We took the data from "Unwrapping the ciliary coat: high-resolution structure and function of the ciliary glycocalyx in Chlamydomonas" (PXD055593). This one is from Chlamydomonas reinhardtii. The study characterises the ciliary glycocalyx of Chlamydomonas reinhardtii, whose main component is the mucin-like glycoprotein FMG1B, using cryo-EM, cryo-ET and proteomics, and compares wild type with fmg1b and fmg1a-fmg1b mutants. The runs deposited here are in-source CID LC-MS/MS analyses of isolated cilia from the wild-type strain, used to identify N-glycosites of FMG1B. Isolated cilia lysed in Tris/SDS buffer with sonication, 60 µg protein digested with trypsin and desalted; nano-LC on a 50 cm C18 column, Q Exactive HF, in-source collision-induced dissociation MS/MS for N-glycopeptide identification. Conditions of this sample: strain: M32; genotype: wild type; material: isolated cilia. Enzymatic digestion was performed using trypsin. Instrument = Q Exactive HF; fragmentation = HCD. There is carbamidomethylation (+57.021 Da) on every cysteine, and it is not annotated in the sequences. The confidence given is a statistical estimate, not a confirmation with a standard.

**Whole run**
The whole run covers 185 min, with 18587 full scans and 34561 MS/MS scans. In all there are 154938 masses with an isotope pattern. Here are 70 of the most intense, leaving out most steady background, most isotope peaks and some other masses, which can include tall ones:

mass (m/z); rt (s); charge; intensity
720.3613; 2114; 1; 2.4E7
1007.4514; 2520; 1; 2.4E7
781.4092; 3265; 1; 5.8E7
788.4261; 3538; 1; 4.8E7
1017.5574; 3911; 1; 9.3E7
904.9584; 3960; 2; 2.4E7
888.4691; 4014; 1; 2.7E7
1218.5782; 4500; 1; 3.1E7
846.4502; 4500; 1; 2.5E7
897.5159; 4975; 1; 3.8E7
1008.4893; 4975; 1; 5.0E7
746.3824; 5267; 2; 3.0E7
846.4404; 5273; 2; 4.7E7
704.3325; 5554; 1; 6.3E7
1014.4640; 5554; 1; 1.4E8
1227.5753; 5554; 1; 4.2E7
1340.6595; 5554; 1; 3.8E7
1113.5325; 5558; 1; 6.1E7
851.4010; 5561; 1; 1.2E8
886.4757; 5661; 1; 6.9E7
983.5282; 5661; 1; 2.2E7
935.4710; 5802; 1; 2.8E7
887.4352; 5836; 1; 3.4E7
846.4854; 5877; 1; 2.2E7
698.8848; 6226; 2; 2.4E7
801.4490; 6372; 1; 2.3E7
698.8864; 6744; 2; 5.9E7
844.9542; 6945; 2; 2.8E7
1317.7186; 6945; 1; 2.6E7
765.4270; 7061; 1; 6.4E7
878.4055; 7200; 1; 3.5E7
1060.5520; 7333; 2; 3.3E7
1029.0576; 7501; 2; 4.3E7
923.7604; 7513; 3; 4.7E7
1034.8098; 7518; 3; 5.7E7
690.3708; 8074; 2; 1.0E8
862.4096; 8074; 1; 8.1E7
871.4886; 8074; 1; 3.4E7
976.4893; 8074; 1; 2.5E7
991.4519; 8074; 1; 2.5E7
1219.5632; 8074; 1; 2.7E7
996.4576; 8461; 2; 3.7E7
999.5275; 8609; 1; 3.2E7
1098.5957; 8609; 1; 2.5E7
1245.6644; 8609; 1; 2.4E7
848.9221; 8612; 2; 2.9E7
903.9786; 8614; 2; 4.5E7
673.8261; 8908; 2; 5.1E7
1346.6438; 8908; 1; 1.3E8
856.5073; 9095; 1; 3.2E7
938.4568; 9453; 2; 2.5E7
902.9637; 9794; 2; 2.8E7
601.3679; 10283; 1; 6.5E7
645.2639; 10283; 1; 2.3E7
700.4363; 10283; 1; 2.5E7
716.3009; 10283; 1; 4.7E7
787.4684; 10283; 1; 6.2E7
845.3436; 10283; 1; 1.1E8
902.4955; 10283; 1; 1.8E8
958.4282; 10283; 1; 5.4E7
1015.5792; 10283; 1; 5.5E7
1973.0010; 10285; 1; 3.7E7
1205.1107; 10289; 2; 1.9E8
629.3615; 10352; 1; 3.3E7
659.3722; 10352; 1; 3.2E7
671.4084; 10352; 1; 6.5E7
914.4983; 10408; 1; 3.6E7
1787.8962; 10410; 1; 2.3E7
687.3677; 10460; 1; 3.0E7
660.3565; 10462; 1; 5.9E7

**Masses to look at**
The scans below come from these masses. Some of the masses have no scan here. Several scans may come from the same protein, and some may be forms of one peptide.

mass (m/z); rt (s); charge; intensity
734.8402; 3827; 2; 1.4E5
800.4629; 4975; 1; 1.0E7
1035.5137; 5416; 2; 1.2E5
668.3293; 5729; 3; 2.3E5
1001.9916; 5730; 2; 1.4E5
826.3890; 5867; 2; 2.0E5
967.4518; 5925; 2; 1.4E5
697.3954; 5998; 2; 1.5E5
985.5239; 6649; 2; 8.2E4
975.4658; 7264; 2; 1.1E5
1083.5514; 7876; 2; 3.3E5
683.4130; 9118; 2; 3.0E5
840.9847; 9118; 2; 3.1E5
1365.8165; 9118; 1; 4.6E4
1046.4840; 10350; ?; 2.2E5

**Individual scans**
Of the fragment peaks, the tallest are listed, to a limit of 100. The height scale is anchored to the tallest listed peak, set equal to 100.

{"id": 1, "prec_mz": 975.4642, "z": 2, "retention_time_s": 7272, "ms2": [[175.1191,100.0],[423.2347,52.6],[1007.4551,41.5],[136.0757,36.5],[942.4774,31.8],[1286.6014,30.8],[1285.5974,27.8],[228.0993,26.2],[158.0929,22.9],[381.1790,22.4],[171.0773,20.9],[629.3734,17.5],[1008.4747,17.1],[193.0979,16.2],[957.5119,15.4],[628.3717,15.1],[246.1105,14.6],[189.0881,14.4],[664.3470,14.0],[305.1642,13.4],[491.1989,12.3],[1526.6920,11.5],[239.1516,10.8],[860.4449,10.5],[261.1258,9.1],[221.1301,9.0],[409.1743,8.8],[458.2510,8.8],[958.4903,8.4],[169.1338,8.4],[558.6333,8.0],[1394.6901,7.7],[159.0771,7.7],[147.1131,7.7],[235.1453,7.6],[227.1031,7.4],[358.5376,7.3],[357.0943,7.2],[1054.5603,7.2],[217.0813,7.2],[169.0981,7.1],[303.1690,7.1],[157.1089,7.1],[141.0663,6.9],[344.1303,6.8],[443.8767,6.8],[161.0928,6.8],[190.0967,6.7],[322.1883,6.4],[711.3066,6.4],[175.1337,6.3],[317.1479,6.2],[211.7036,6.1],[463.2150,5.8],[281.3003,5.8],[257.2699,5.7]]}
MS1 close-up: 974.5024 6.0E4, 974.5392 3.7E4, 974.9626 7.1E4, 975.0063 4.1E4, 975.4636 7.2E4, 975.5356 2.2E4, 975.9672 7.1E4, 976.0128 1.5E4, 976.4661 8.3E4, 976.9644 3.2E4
Annotation: 175.12 = y1+, 322.19 = y2+, 423.23 = y3+, 942.48 = y8+, 1285.60 = y11+, 189.09 = b2+, 246.11 = b3+, 409.17 = b4+, 664.35 = b6+, 1007.46 = b9+, 1526.69 = b14+, 157.11 = y1-H2O+, 158.09 = y1-NH3+, 305.16 = y2-NH3+, 171.08 = b2-H2O+, 228.10 = b3-H2O+, 161.09 = a2+, 381.18 = a4+, 141.07 = int. TG-H2O, 159.08 = int. TG, 217.08 = int. TD, 344.13 = int. PMD, 491.20 = int. PMDF, 136.08 = immonium Y, 1286.60 = y11+ isotope
Proposed peptide: STGYVRPMDFVGTDTFR picked at isotope +1 - 99%

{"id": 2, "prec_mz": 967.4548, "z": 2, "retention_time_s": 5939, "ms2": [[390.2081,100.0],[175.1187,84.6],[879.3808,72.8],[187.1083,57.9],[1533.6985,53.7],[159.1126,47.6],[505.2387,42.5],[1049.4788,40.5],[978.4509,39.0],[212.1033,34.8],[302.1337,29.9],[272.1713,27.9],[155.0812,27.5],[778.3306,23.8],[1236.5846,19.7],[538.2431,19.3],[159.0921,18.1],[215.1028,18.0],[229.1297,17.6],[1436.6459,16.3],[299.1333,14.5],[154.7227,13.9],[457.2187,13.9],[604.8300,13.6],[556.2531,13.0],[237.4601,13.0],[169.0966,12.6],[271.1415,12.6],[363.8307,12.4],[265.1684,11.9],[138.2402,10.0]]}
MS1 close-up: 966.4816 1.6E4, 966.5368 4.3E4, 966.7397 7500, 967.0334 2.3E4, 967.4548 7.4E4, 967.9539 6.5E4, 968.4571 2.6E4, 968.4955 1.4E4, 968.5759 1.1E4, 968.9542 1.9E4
Annotation: 175.12 = y1+, 390.21 = y4+, 505.24 = y5+, 778.33 = y8+, 879.38 = y9+, 978.45 = y10+, 1049.48 = y11+, 1436.65 = y15+, 1533.70 = y16+, 187.11 = b2+, 229.13 = y2-NH3+, 169.10 = b2-H2O+, 159.11 = a2+, 155.08 = int. PG, 212.10 = int. PGG, 215.10 = int. VD, 299.13 = int. PGGS, 302.13 = int. SVD, 556.25 = int. PGGSWA, 159.09 = immonium W
Proposed peptide: VSVDPGGSWAVTASDDGSAR - 99%

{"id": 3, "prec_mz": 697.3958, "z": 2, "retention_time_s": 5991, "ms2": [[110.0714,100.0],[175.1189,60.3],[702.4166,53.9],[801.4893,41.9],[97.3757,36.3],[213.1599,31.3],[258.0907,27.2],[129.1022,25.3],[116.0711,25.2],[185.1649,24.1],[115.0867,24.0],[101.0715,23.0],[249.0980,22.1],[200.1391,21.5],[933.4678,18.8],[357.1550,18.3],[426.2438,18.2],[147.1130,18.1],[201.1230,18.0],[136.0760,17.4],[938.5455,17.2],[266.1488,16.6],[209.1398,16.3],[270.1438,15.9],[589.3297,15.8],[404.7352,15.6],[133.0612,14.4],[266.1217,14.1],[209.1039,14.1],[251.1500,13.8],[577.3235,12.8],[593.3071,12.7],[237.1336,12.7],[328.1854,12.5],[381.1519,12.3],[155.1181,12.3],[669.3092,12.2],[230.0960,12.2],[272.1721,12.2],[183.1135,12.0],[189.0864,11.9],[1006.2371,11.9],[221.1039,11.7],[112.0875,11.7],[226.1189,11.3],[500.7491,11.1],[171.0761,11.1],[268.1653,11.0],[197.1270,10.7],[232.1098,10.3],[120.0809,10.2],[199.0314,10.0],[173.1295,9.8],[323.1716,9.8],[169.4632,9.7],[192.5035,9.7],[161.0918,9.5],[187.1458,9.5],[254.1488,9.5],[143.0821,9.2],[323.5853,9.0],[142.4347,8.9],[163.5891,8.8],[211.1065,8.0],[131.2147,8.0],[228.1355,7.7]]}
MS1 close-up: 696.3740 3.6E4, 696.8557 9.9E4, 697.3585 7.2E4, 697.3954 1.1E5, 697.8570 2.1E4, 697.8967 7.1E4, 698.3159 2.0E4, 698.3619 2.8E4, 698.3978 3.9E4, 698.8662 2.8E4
Annotation: 175.12 = y1+, 589.33 = y5+, 702.42 = y6+, 801.49 = y7+, 938.55 = y8+, 213.16 = b2+, 328.19 = b3+, 593.31 = b5+, 185.16 = a2+, 381.15 = int. DQH, 101.07 = immonium Q, 110.07 = immonium H, 112.09 = immonium R-NH3
Proposed peptide: VLDQHVITALER - 99%

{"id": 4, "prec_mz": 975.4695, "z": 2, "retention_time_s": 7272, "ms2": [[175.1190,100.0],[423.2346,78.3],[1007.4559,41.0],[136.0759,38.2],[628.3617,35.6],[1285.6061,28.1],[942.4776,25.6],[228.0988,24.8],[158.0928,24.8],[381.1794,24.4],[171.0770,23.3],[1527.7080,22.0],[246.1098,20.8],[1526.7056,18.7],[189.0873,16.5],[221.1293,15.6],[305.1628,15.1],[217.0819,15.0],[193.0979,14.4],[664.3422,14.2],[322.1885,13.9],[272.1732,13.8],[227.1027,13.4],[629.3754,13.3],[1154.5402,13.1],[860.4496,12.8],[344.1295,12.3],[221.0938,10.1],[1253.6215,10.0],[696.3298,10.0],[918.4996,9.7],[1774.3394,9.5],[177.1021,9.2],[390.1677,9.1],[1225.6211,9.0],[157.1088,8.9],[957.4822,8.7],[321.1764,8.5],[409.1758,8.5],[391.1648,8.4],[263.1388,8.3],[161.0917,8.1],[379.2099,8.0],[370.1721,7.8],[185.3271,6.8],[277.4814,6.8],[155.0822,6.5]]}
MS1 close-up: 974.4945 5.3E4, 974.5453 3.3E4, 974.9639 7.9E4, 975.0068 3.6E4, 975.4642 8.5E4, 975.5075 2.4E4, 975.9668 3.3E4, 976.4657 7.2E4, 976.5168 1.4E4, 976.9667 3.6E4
Annotation: 175.12 = y1+, 322.19 = y2+, 423.23 = y3+, 696.33 = y6+, 942.48 = y8+, 1285.61 = y11+, 189.09 = b2+, 246.11 = b3+, 409.18 = b4+, 664.34 = b6+, 1007.46 = b9+, 1154.54 = b10+, 1253.62 = b11+, 1526.71 = b14+, 157.11 = y1-H2O+, 158.09 = y1-NH3+, 305.16 = y2-NH3+, 171.08 = b2-H2O+, 228.10 = b3-H2O+, 391.16 = b4-H2O+, 161.09 = a2+, 381.18 = a4+, 193.10 = int. GY-CO, 217.08 = int. TD, 221.09 = int. GY, 263.14 = int. YV, 344.13 = int. PMD, 136.08 = immonium Y, 1527.71 = b14+ isotope
Proposed peptide: STGYVRPMDFVGTDTFR picked at isotope +1 - 99%

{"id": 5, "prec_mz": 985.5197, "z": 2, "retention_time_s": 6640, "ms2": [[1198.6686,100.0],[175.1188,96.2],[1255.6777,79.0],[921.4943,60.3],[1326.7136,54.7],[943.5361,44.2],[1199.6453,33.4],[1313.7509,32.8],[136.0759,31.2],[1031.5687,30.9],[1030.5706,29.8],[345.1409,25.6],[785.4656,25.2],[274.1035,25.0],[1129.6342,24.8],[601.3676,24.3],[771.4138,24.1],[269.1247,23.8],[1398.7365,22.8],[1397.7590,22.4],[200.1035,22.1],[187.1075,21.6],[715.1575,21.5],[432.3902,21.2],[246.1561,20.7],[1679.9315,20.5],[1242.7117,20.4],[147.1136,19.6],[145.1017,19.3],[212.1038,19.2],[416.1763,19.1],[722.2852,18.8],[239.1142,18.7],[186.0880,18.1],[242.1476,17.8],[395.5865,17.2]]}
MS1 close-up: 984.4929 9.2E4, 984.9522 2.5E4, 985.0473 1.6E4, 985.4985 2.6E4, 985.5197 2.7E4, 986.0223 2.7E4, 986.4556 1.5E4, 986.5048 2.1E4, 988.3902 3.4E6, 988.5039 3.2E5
Annotation: 175.12 = y1+, 785.47 = y9+, 943.54 = y11+, 1198.67 = y14+, 1255.68 = y15+, 1326.71 = y16+, 1397.76 = y17+, 187.11 = b2+, 186.09 = int. AGG, 200.10 = int. AAG, 212.10 = int. GPG, 274.10 = int. SGE, 345.14 = int. SGEA
Proposed peptide: VSISGEAAGPGTSAGGAAAGLLR - 90%

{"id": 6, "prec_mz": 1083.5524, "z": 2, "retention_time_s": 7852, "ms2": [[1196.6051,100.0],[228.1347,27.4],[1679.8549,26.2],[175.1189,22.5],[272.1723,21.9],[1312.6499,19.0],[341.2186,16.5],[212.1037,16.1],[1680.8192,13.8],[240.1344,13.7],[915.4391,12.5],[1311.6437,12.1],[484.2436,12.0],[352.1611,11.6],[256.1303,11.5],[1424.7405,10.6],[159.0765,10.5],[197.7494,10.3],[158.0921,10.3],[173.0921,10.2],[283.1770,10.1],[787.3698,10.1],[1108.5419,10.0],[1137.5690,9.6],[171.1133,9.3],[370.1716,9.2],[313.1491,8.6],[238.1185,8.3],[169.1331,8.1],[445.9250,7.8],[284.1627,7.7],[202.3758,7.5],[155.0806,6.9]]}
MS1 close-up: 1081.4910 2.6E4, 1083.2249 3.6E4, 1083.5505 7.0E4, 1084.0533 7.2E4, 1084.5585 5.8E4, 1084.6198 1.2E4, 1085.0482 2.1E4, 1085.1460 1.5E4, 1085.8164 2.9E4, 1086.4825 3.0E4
Annotation: 175.12 = y1+, 787.37 = y6+, 915.44 = y7+, 1196.61 = y10+, 1311.64 = y11+, 1424.74 = y12+, 1679.85 = y15+, 158.09 = y1-NH3+, 240.13 = b3-H2O+, 159.08 = int. GT, 171.11 = int. GI, 173.09 = int. TA, 238.12 = int. GTP-H2O, 256.13 = int. GTP, 484.24 = int. PTGID, 1312.65 = y11+ isotope
Proposed peptide: VGTAGTPTGIDPALQFYQSSR - 90%

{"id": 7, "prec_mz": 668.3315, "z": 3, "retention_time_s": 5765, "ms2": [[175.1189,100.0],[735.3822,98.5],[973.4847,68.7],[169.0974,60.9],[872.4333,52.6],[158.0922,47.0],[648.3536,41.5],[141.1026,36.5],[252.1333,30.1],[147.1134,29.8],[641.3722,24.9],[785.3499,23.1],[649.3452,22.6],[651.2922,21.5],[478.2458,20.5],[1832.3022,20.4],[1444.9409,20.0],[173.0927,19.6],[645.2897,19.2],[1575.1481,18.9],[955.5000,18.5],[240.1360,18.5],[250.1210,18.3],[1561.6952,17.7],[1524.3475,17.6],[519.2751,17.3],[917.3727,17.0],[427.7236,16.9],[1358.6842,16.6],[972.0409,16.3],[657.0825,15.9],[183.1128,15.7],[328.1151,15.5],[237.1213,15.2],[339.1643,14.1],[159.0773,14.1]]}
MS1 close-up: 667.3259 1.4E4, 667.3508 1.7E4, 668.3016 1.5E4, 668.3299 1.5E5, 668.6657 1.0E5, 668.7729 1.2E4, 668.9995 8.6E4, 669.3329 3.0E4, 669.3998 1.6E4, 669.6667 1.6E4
Annotation: 175.12 = y1+, 478.25 = y4+, 648.35 = y6+, 735.38 = y7+, 872.43 = y8+, 973.48 = y9+, 1358.68 = y13+, 645.29 = b6+, 158.09 = y1-NH3+, 427.72 = y8-H2O++, 785.35 = b8-H2O+, 141.10 = int. PA-CO, 159.08 = int. GT, 169.10 = int. PA, 173.09 = int. AT
Proposed peptide: PPATYDGTNITHSAVATMR - 90%

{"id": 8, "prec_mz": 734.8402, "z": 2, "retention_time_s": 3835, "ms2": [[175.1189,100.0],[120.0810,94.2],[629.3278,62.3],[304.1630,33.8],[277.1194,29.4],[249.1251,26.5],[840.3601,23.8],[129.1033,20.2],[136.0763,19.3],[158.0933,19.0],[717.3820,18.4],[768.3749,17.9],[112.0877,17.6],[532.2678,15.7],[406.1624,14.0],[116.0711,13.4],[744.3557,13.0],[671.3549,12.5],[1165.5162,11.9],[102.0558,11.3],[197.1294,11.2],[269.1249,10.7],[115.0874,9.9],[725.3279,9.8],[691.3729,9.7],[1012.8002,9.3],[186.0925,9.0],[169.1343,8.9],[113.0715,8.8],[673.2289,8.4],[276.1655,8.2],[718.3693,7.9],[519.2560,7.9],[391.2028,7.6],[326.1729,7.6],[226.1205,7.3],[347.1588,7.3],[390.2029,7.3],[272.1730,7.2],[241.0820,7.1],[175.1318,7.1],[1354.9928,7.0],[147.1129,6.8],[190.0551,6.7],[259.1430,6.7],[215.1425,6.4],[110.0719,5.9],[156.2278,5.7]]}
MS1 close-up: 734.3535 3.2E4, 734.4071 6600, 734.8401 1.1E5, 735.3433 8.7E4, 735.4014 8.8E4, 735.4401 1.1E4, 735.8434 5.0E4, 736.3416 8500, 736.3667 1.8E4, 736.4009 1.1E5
Annotation: 175.12 = y1+, 304.16 = y2+, 629.33 = y5+, 744.36 = y6+, 277.12 = b2+, 406.16 = b3+, 725.33 = b5+, 840.36 = b6+, 1165.52 = b9+, 158.09 = y1-NH3+, 249.13 = a2+, 169.13 = int. PV-CO, 197.13 = int. PV, 326.17 = int. PVE, 102.06 = immonium E, 112.09 = immonium R-NH3, 120.08 = immonium F, 136.08 = immonium Y
Proposed peptide: FEEYRDPVEER - 99%

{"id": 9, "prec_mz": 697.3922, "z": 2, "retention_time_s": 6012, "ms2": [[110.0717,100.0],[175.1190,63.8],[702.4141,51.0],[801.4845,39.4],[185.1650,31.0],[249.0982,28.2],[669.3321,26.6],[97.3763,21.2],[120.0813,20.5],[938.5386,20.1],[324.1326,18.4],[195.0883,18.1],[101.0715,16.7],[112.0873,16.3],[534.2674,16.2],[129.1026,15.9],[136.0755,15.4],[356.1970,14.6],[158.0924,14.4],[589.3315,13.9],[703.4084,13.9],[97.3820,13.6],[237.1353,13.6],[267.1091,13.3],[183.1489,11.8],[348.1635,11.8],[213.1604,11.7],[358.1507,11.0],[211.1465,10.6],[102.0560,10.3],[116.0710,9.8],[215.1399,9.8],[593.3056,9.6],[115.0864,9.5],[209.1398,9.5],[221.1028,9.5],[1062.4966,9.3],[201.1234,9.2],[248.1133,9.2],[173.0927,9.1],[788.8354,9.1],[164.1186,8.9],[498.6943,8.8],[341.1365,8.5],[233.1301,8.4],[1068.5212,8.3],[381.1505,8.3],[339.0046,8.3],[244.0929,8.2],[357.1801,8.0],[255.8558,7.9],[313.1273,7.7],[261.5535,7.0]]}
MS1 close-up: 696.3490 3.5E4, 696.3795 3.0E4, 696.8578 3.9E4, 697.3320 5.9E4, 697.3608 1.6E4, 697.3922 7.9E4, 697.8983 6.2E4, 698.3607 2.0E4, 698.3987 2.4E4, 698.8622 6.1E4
The same precursor as scan 3 and at about the same time. The peaks in common include that scan's b2+, b5+, y1+, y5+, y6+, y7+ and y8+.
Annotation: 175.12 = y1+, 589.33 = y5+, 702.41 = y6+, 801.48 = y7+, 938.54 = y8+, 213.16 = b2+, 593.31 = b5+, 158.09 = y1-NH3+, 185.17 = a2+, 173.09 = int. TA, 209.14 = int. HV-CO, 215.14 = int. IT, 237.14 = int. HV, 244.09 = int. DQ, 357.18 = int. LDQ, 381.15 = int. DQH, 101.07 = immonium Q, 102.06 = immonium E, 110.07 = immonium H, 112.09 = immonium R-NH3
Proposed peptide: VLDQHVITALER - 99%

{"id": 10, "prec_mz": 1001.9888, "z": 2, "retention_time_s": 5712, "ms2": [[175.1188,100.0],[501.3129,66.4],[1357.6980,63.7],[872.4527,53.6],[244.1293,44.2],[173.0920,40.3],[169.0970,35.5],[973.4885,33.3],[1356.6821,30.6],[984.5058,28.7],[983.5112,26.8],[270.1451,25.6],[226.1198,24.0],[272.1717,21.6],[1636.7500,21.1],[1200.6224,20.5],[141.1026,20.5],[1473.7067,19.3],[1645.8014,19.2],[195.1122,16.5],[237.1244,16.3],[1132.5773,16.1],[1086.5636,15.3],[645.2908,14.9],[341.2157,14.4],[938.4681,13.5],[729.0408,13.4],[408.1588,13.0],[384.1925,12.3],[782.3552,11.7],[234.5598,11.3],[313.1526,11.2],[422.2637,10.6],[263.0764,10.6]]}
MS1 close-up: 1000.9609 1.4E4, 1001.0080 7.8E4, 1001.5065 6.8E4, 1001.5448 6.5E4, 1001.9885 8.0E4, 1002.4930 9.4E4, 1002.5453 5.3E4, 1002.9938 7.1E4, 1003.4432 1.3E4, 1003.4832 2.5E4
The same neutral mass as scan 7, in a different charge state. Recurring here: scan 7's b6+, y1+, y8+ and y9+.
Annotation: 175.12 = y1+, 872.45 = y8+, 973.49 = y9+, 1086.56 = y10+, 1200.62 = y11+, 1473.71 = y14+, 1636.75 = y15+, 195.11 = b2+, 645.29 = b6+, 270.15 = int. PAT
Proposed peptide: PPATYDGTNITHSAVATMR - 99%

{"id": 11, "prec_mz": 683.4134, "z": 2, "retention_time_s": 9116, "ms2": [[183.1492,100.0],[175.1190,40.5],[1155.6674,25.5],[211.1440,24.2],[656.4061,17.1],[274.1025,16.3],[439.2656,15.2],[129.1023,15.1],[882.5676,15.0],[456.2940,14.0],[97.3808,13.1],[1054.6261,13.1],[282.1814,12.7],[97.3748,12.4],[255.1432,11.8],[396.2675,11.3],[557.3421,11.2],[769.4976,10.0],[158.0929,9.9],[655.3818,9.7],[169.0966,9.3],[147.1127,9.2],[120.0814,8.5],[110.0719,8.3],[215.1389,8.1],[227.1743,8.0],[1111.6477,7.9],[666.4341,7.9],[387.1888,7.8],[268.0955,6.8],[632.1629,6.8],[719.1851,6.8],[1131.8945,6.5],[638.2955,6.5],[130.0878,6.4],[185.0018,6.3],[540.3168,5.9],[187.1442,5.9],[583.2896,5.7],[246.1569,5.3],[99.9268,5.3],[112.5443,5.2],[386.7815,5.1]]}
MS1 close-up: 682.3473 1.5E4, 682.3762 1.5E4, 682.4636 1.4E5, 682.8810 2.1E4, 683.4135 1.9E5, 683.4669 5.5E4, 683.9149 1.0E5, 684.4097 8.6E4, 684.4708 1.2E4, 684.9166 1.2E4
Annotation: 175.12 = y1+, 246.16 = y2+, 456.29 = y4+, 557.34 = y5+, 656.41 = y6+, 769.50 = y7+, 882.57 = y8+, 1054.63 = y10+, 1155.67 = y11+, 211.14 = b2+, 158.09 = y1-NH3+, 439.27 = y4-NH3+, 540.32 = y5-NH3+, 183.15 = a2+, 187.14 = int. IT-CO, 215.14 = int. IT, 227.17 = int. LL, 274.10 = int. TGD, 282.18 = int. PLA, 387.19 = int. ITGD
Proposed peptide: PITGDLLVTPLAR - 99%

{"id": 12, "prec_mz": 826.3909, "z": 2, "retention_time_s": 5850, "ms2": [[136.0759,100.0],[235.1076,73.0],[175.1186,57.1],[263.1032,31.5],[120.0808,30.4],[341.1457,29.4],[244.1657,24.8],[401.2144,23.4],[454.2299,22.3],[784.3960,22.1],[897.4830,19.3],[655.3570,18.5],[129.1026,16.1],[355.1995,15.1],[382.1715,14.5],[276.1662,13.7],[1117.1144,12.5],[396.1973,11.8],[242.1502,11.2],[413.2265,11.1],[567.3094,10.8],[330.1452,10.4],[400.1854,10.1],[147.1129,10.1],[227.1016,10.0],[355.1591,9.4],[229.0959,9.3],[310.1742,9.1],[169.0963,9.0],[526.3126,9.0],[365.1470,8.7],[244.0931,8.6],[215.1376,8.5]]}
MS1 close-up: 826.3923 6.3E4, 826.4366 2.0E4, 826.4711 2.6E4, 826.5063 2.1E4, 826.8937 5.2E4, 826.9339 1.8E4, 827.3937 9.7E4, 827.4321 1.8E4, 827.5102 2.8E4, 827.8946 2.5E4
Annotation: 175.12 = y1+, 276.17 = y2+, 413.23 = y3+, 526.31 = y4+, 655.36 = y5+, 784.40 = y6+, 897.48 = y7+, 263.10 = b2+, 396.20 = y3-NH3+, 235.11 = a2+, 242.15 = int. QI, 365.15 = int. YSN, 120.08 = immonium F, 136.08 = immonium Y
Proposed peptide: DFYSNQIEELHTR - 99%

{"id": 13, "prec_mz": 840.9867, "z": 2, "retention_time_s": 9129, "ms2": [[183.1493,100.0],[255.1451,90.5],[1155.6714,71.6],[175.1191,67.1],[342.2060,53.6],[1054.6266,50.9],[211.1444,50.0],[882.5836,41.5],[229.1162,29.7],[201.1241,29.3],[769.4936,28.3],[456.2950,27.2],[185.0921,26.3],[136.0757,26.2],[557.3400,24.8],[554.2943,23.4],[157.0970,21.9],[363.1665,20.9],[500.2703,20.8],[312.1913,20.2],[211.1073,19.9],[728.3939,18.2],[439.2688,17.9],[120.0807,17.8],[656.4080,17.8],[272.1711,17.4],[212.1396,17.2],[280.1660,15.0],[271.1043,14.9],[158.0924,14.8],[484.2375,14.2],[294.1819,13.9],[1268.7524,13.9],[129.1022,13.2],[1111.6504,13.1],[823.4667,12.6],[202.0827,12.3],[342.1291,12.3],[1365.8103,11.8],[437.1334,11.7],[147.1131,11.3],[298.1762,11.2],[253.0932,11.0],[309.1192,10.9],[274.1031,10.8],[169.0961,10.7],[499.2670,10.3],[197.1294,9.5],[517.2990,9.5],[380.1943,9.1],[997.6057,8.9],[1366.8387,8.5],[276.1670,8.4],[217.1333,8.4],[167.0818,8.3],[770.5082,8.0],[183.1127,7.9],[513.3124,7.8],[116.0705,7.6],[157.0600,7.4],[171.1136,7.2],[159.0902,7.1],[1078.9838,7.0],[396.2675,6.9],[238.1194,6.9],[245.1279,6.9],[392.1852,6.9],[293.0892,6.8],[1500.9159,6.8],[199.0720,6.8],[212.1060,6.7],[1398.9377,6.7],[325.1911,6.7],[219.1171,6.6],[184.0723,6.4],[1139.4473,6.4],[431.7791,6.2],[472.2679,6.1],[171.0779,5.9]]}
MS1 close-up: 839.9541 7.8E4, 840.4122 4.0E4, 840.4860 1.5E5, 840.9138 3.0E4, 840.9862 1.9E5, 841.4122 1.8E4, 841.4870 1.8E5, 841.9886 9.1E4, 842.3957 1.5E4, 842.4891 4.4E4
Relative to scan 11, this peptide measures about 315.15 Da heavier. The two peak together, so the shorter may have broken off the longer in the ion source. The peaks in common include scan 11's y1+, y4+, y5+, y6+, y7+, y8+, y10+ and y11+.
Annotation: 175.12 = y1+, 456.30 = y4+, 557.34 = y5+, 656.41 = y6+, 769.49 = y7+, 882.58 = y8+, 997.61 = y9+, 1054.63 = y10+, 1155.67 = y11+, 1268.75 = y12+, 1365.81 = y13+, 229.12 = b2+, 158.09 = y1-NH3+, 439.27 = y4-NH3+, 211.11 = b2-H2O+, 201.12 = a2+, 274.10 = int. TGD, 280.17 = int. SPI-H2O, 294.18 = int. PIT-H2O, 298.18 = int. SPI, 312.19 = int. PIT, 484.24 = int. PITGD
Proposed peptide: VESPITGDLLVTPLAR - 99%

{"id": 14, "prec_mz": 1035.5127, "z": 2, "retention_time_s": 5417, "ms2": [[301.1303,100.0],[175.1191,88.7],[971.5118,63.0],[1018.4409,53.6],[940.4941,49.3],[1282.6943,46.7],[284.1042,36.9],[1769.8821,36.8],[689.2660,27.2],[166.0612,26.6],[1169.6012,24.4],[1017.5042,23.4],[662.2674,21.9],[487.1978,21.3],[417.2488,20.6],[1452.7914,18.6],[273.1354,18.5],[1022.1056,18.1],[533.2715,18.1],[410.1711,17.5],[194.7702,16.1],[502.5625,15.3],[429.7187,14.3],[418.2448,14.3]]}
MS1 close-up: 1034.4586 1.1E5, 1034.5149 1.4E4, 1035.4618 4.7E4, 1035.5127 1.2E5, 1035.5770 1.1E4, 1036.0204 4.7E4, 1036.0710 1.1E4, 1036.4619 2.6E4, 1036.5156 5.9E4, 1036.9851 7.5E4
Annotation: 175.12 = y1+, 940.49 = y9+, 1169.60 = y11+, 1282.69 = y12+, 1452.79 = y14+, 1769.88 = y17+, 301.13 = b2+, 487.20 = b4+, 689.27 = b6+, 273.14 = a2+
Proposed peptide: YHGEMAVLQTPGAGNQLQR - 90%

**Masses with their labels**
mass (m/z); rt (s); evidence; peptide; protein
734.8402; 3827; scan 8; FEEYRDPVEER; Trichohyalin-plectin-homology domain-containing protein (A8IUX7)
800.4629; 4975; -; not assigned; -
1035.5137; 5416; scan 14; YHGEMAVLQTPGAGNQLQR; Uncharacterized protein (A8JFD9)
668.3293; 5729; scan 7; PPATYDGTNITHSAVATMR; Uncharacterized protein (A8JEU9)
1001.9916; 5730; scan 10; PPATYDGTNITHSAVATMR; Uncharacterized protein (A8JEU9)
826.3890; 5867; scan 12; DFYSNQIEELHTR; Trichohyalin-plectin-homology domain-containing protein (A8IUX7)
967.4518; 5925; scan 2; VSVDPGGSWAVTASDDGSAR; Uncharacterized protein (A0A2K3CU23)
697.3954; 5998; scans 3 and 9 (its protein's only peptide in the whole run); VLDQHVITALER; Flagellar associated protein (A0A2K3DN67) (rests on one peptide)
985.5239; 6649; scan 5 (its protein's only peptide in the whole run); VSISGEAAGPGTSAGGAAAGLLR; DUF4476 domain-containing protein (A0A2K3D9F4) (rests on one peptide)
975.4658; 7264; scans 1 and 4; STGYVRPMDFVGTDTFR picked at isotope +1; Uncharacterized protein (A8JFD9)
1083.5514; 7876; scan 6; VGTAGTPTGIDPALQFYQSSR; Uncharacterized protein (A8JFD9)
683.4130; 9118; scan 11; PITGDLLVTPLAR; Uncharacterized protein (A8JFD9)
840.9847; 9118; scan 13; VESPITGDLLVTPLAR; Uncharacterized protein (A8JFD9)
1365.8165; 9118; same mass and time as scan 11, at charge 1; PITGDLLVTPLAR; Uncharacterized protein (A8JFD9)
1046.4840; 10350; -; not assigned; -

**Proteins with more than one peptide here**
- Scans 1, 4, 6, 11, 13 and 14: 5 peptides of Uncharacterized protein (CHLRE_17g732150v5, A8JFD9). These scans cover residues 55-71, 103-118, 134-152 and 183-203 of its 203 residues.
- Scans 8 and 12: 2 peptides of Trichohyalin-plectin-homology domain-containing protein (CHLRE_14g629200v5, A8IUX7). These scans cover residues 245-257 and 478-488 of its 522 residues.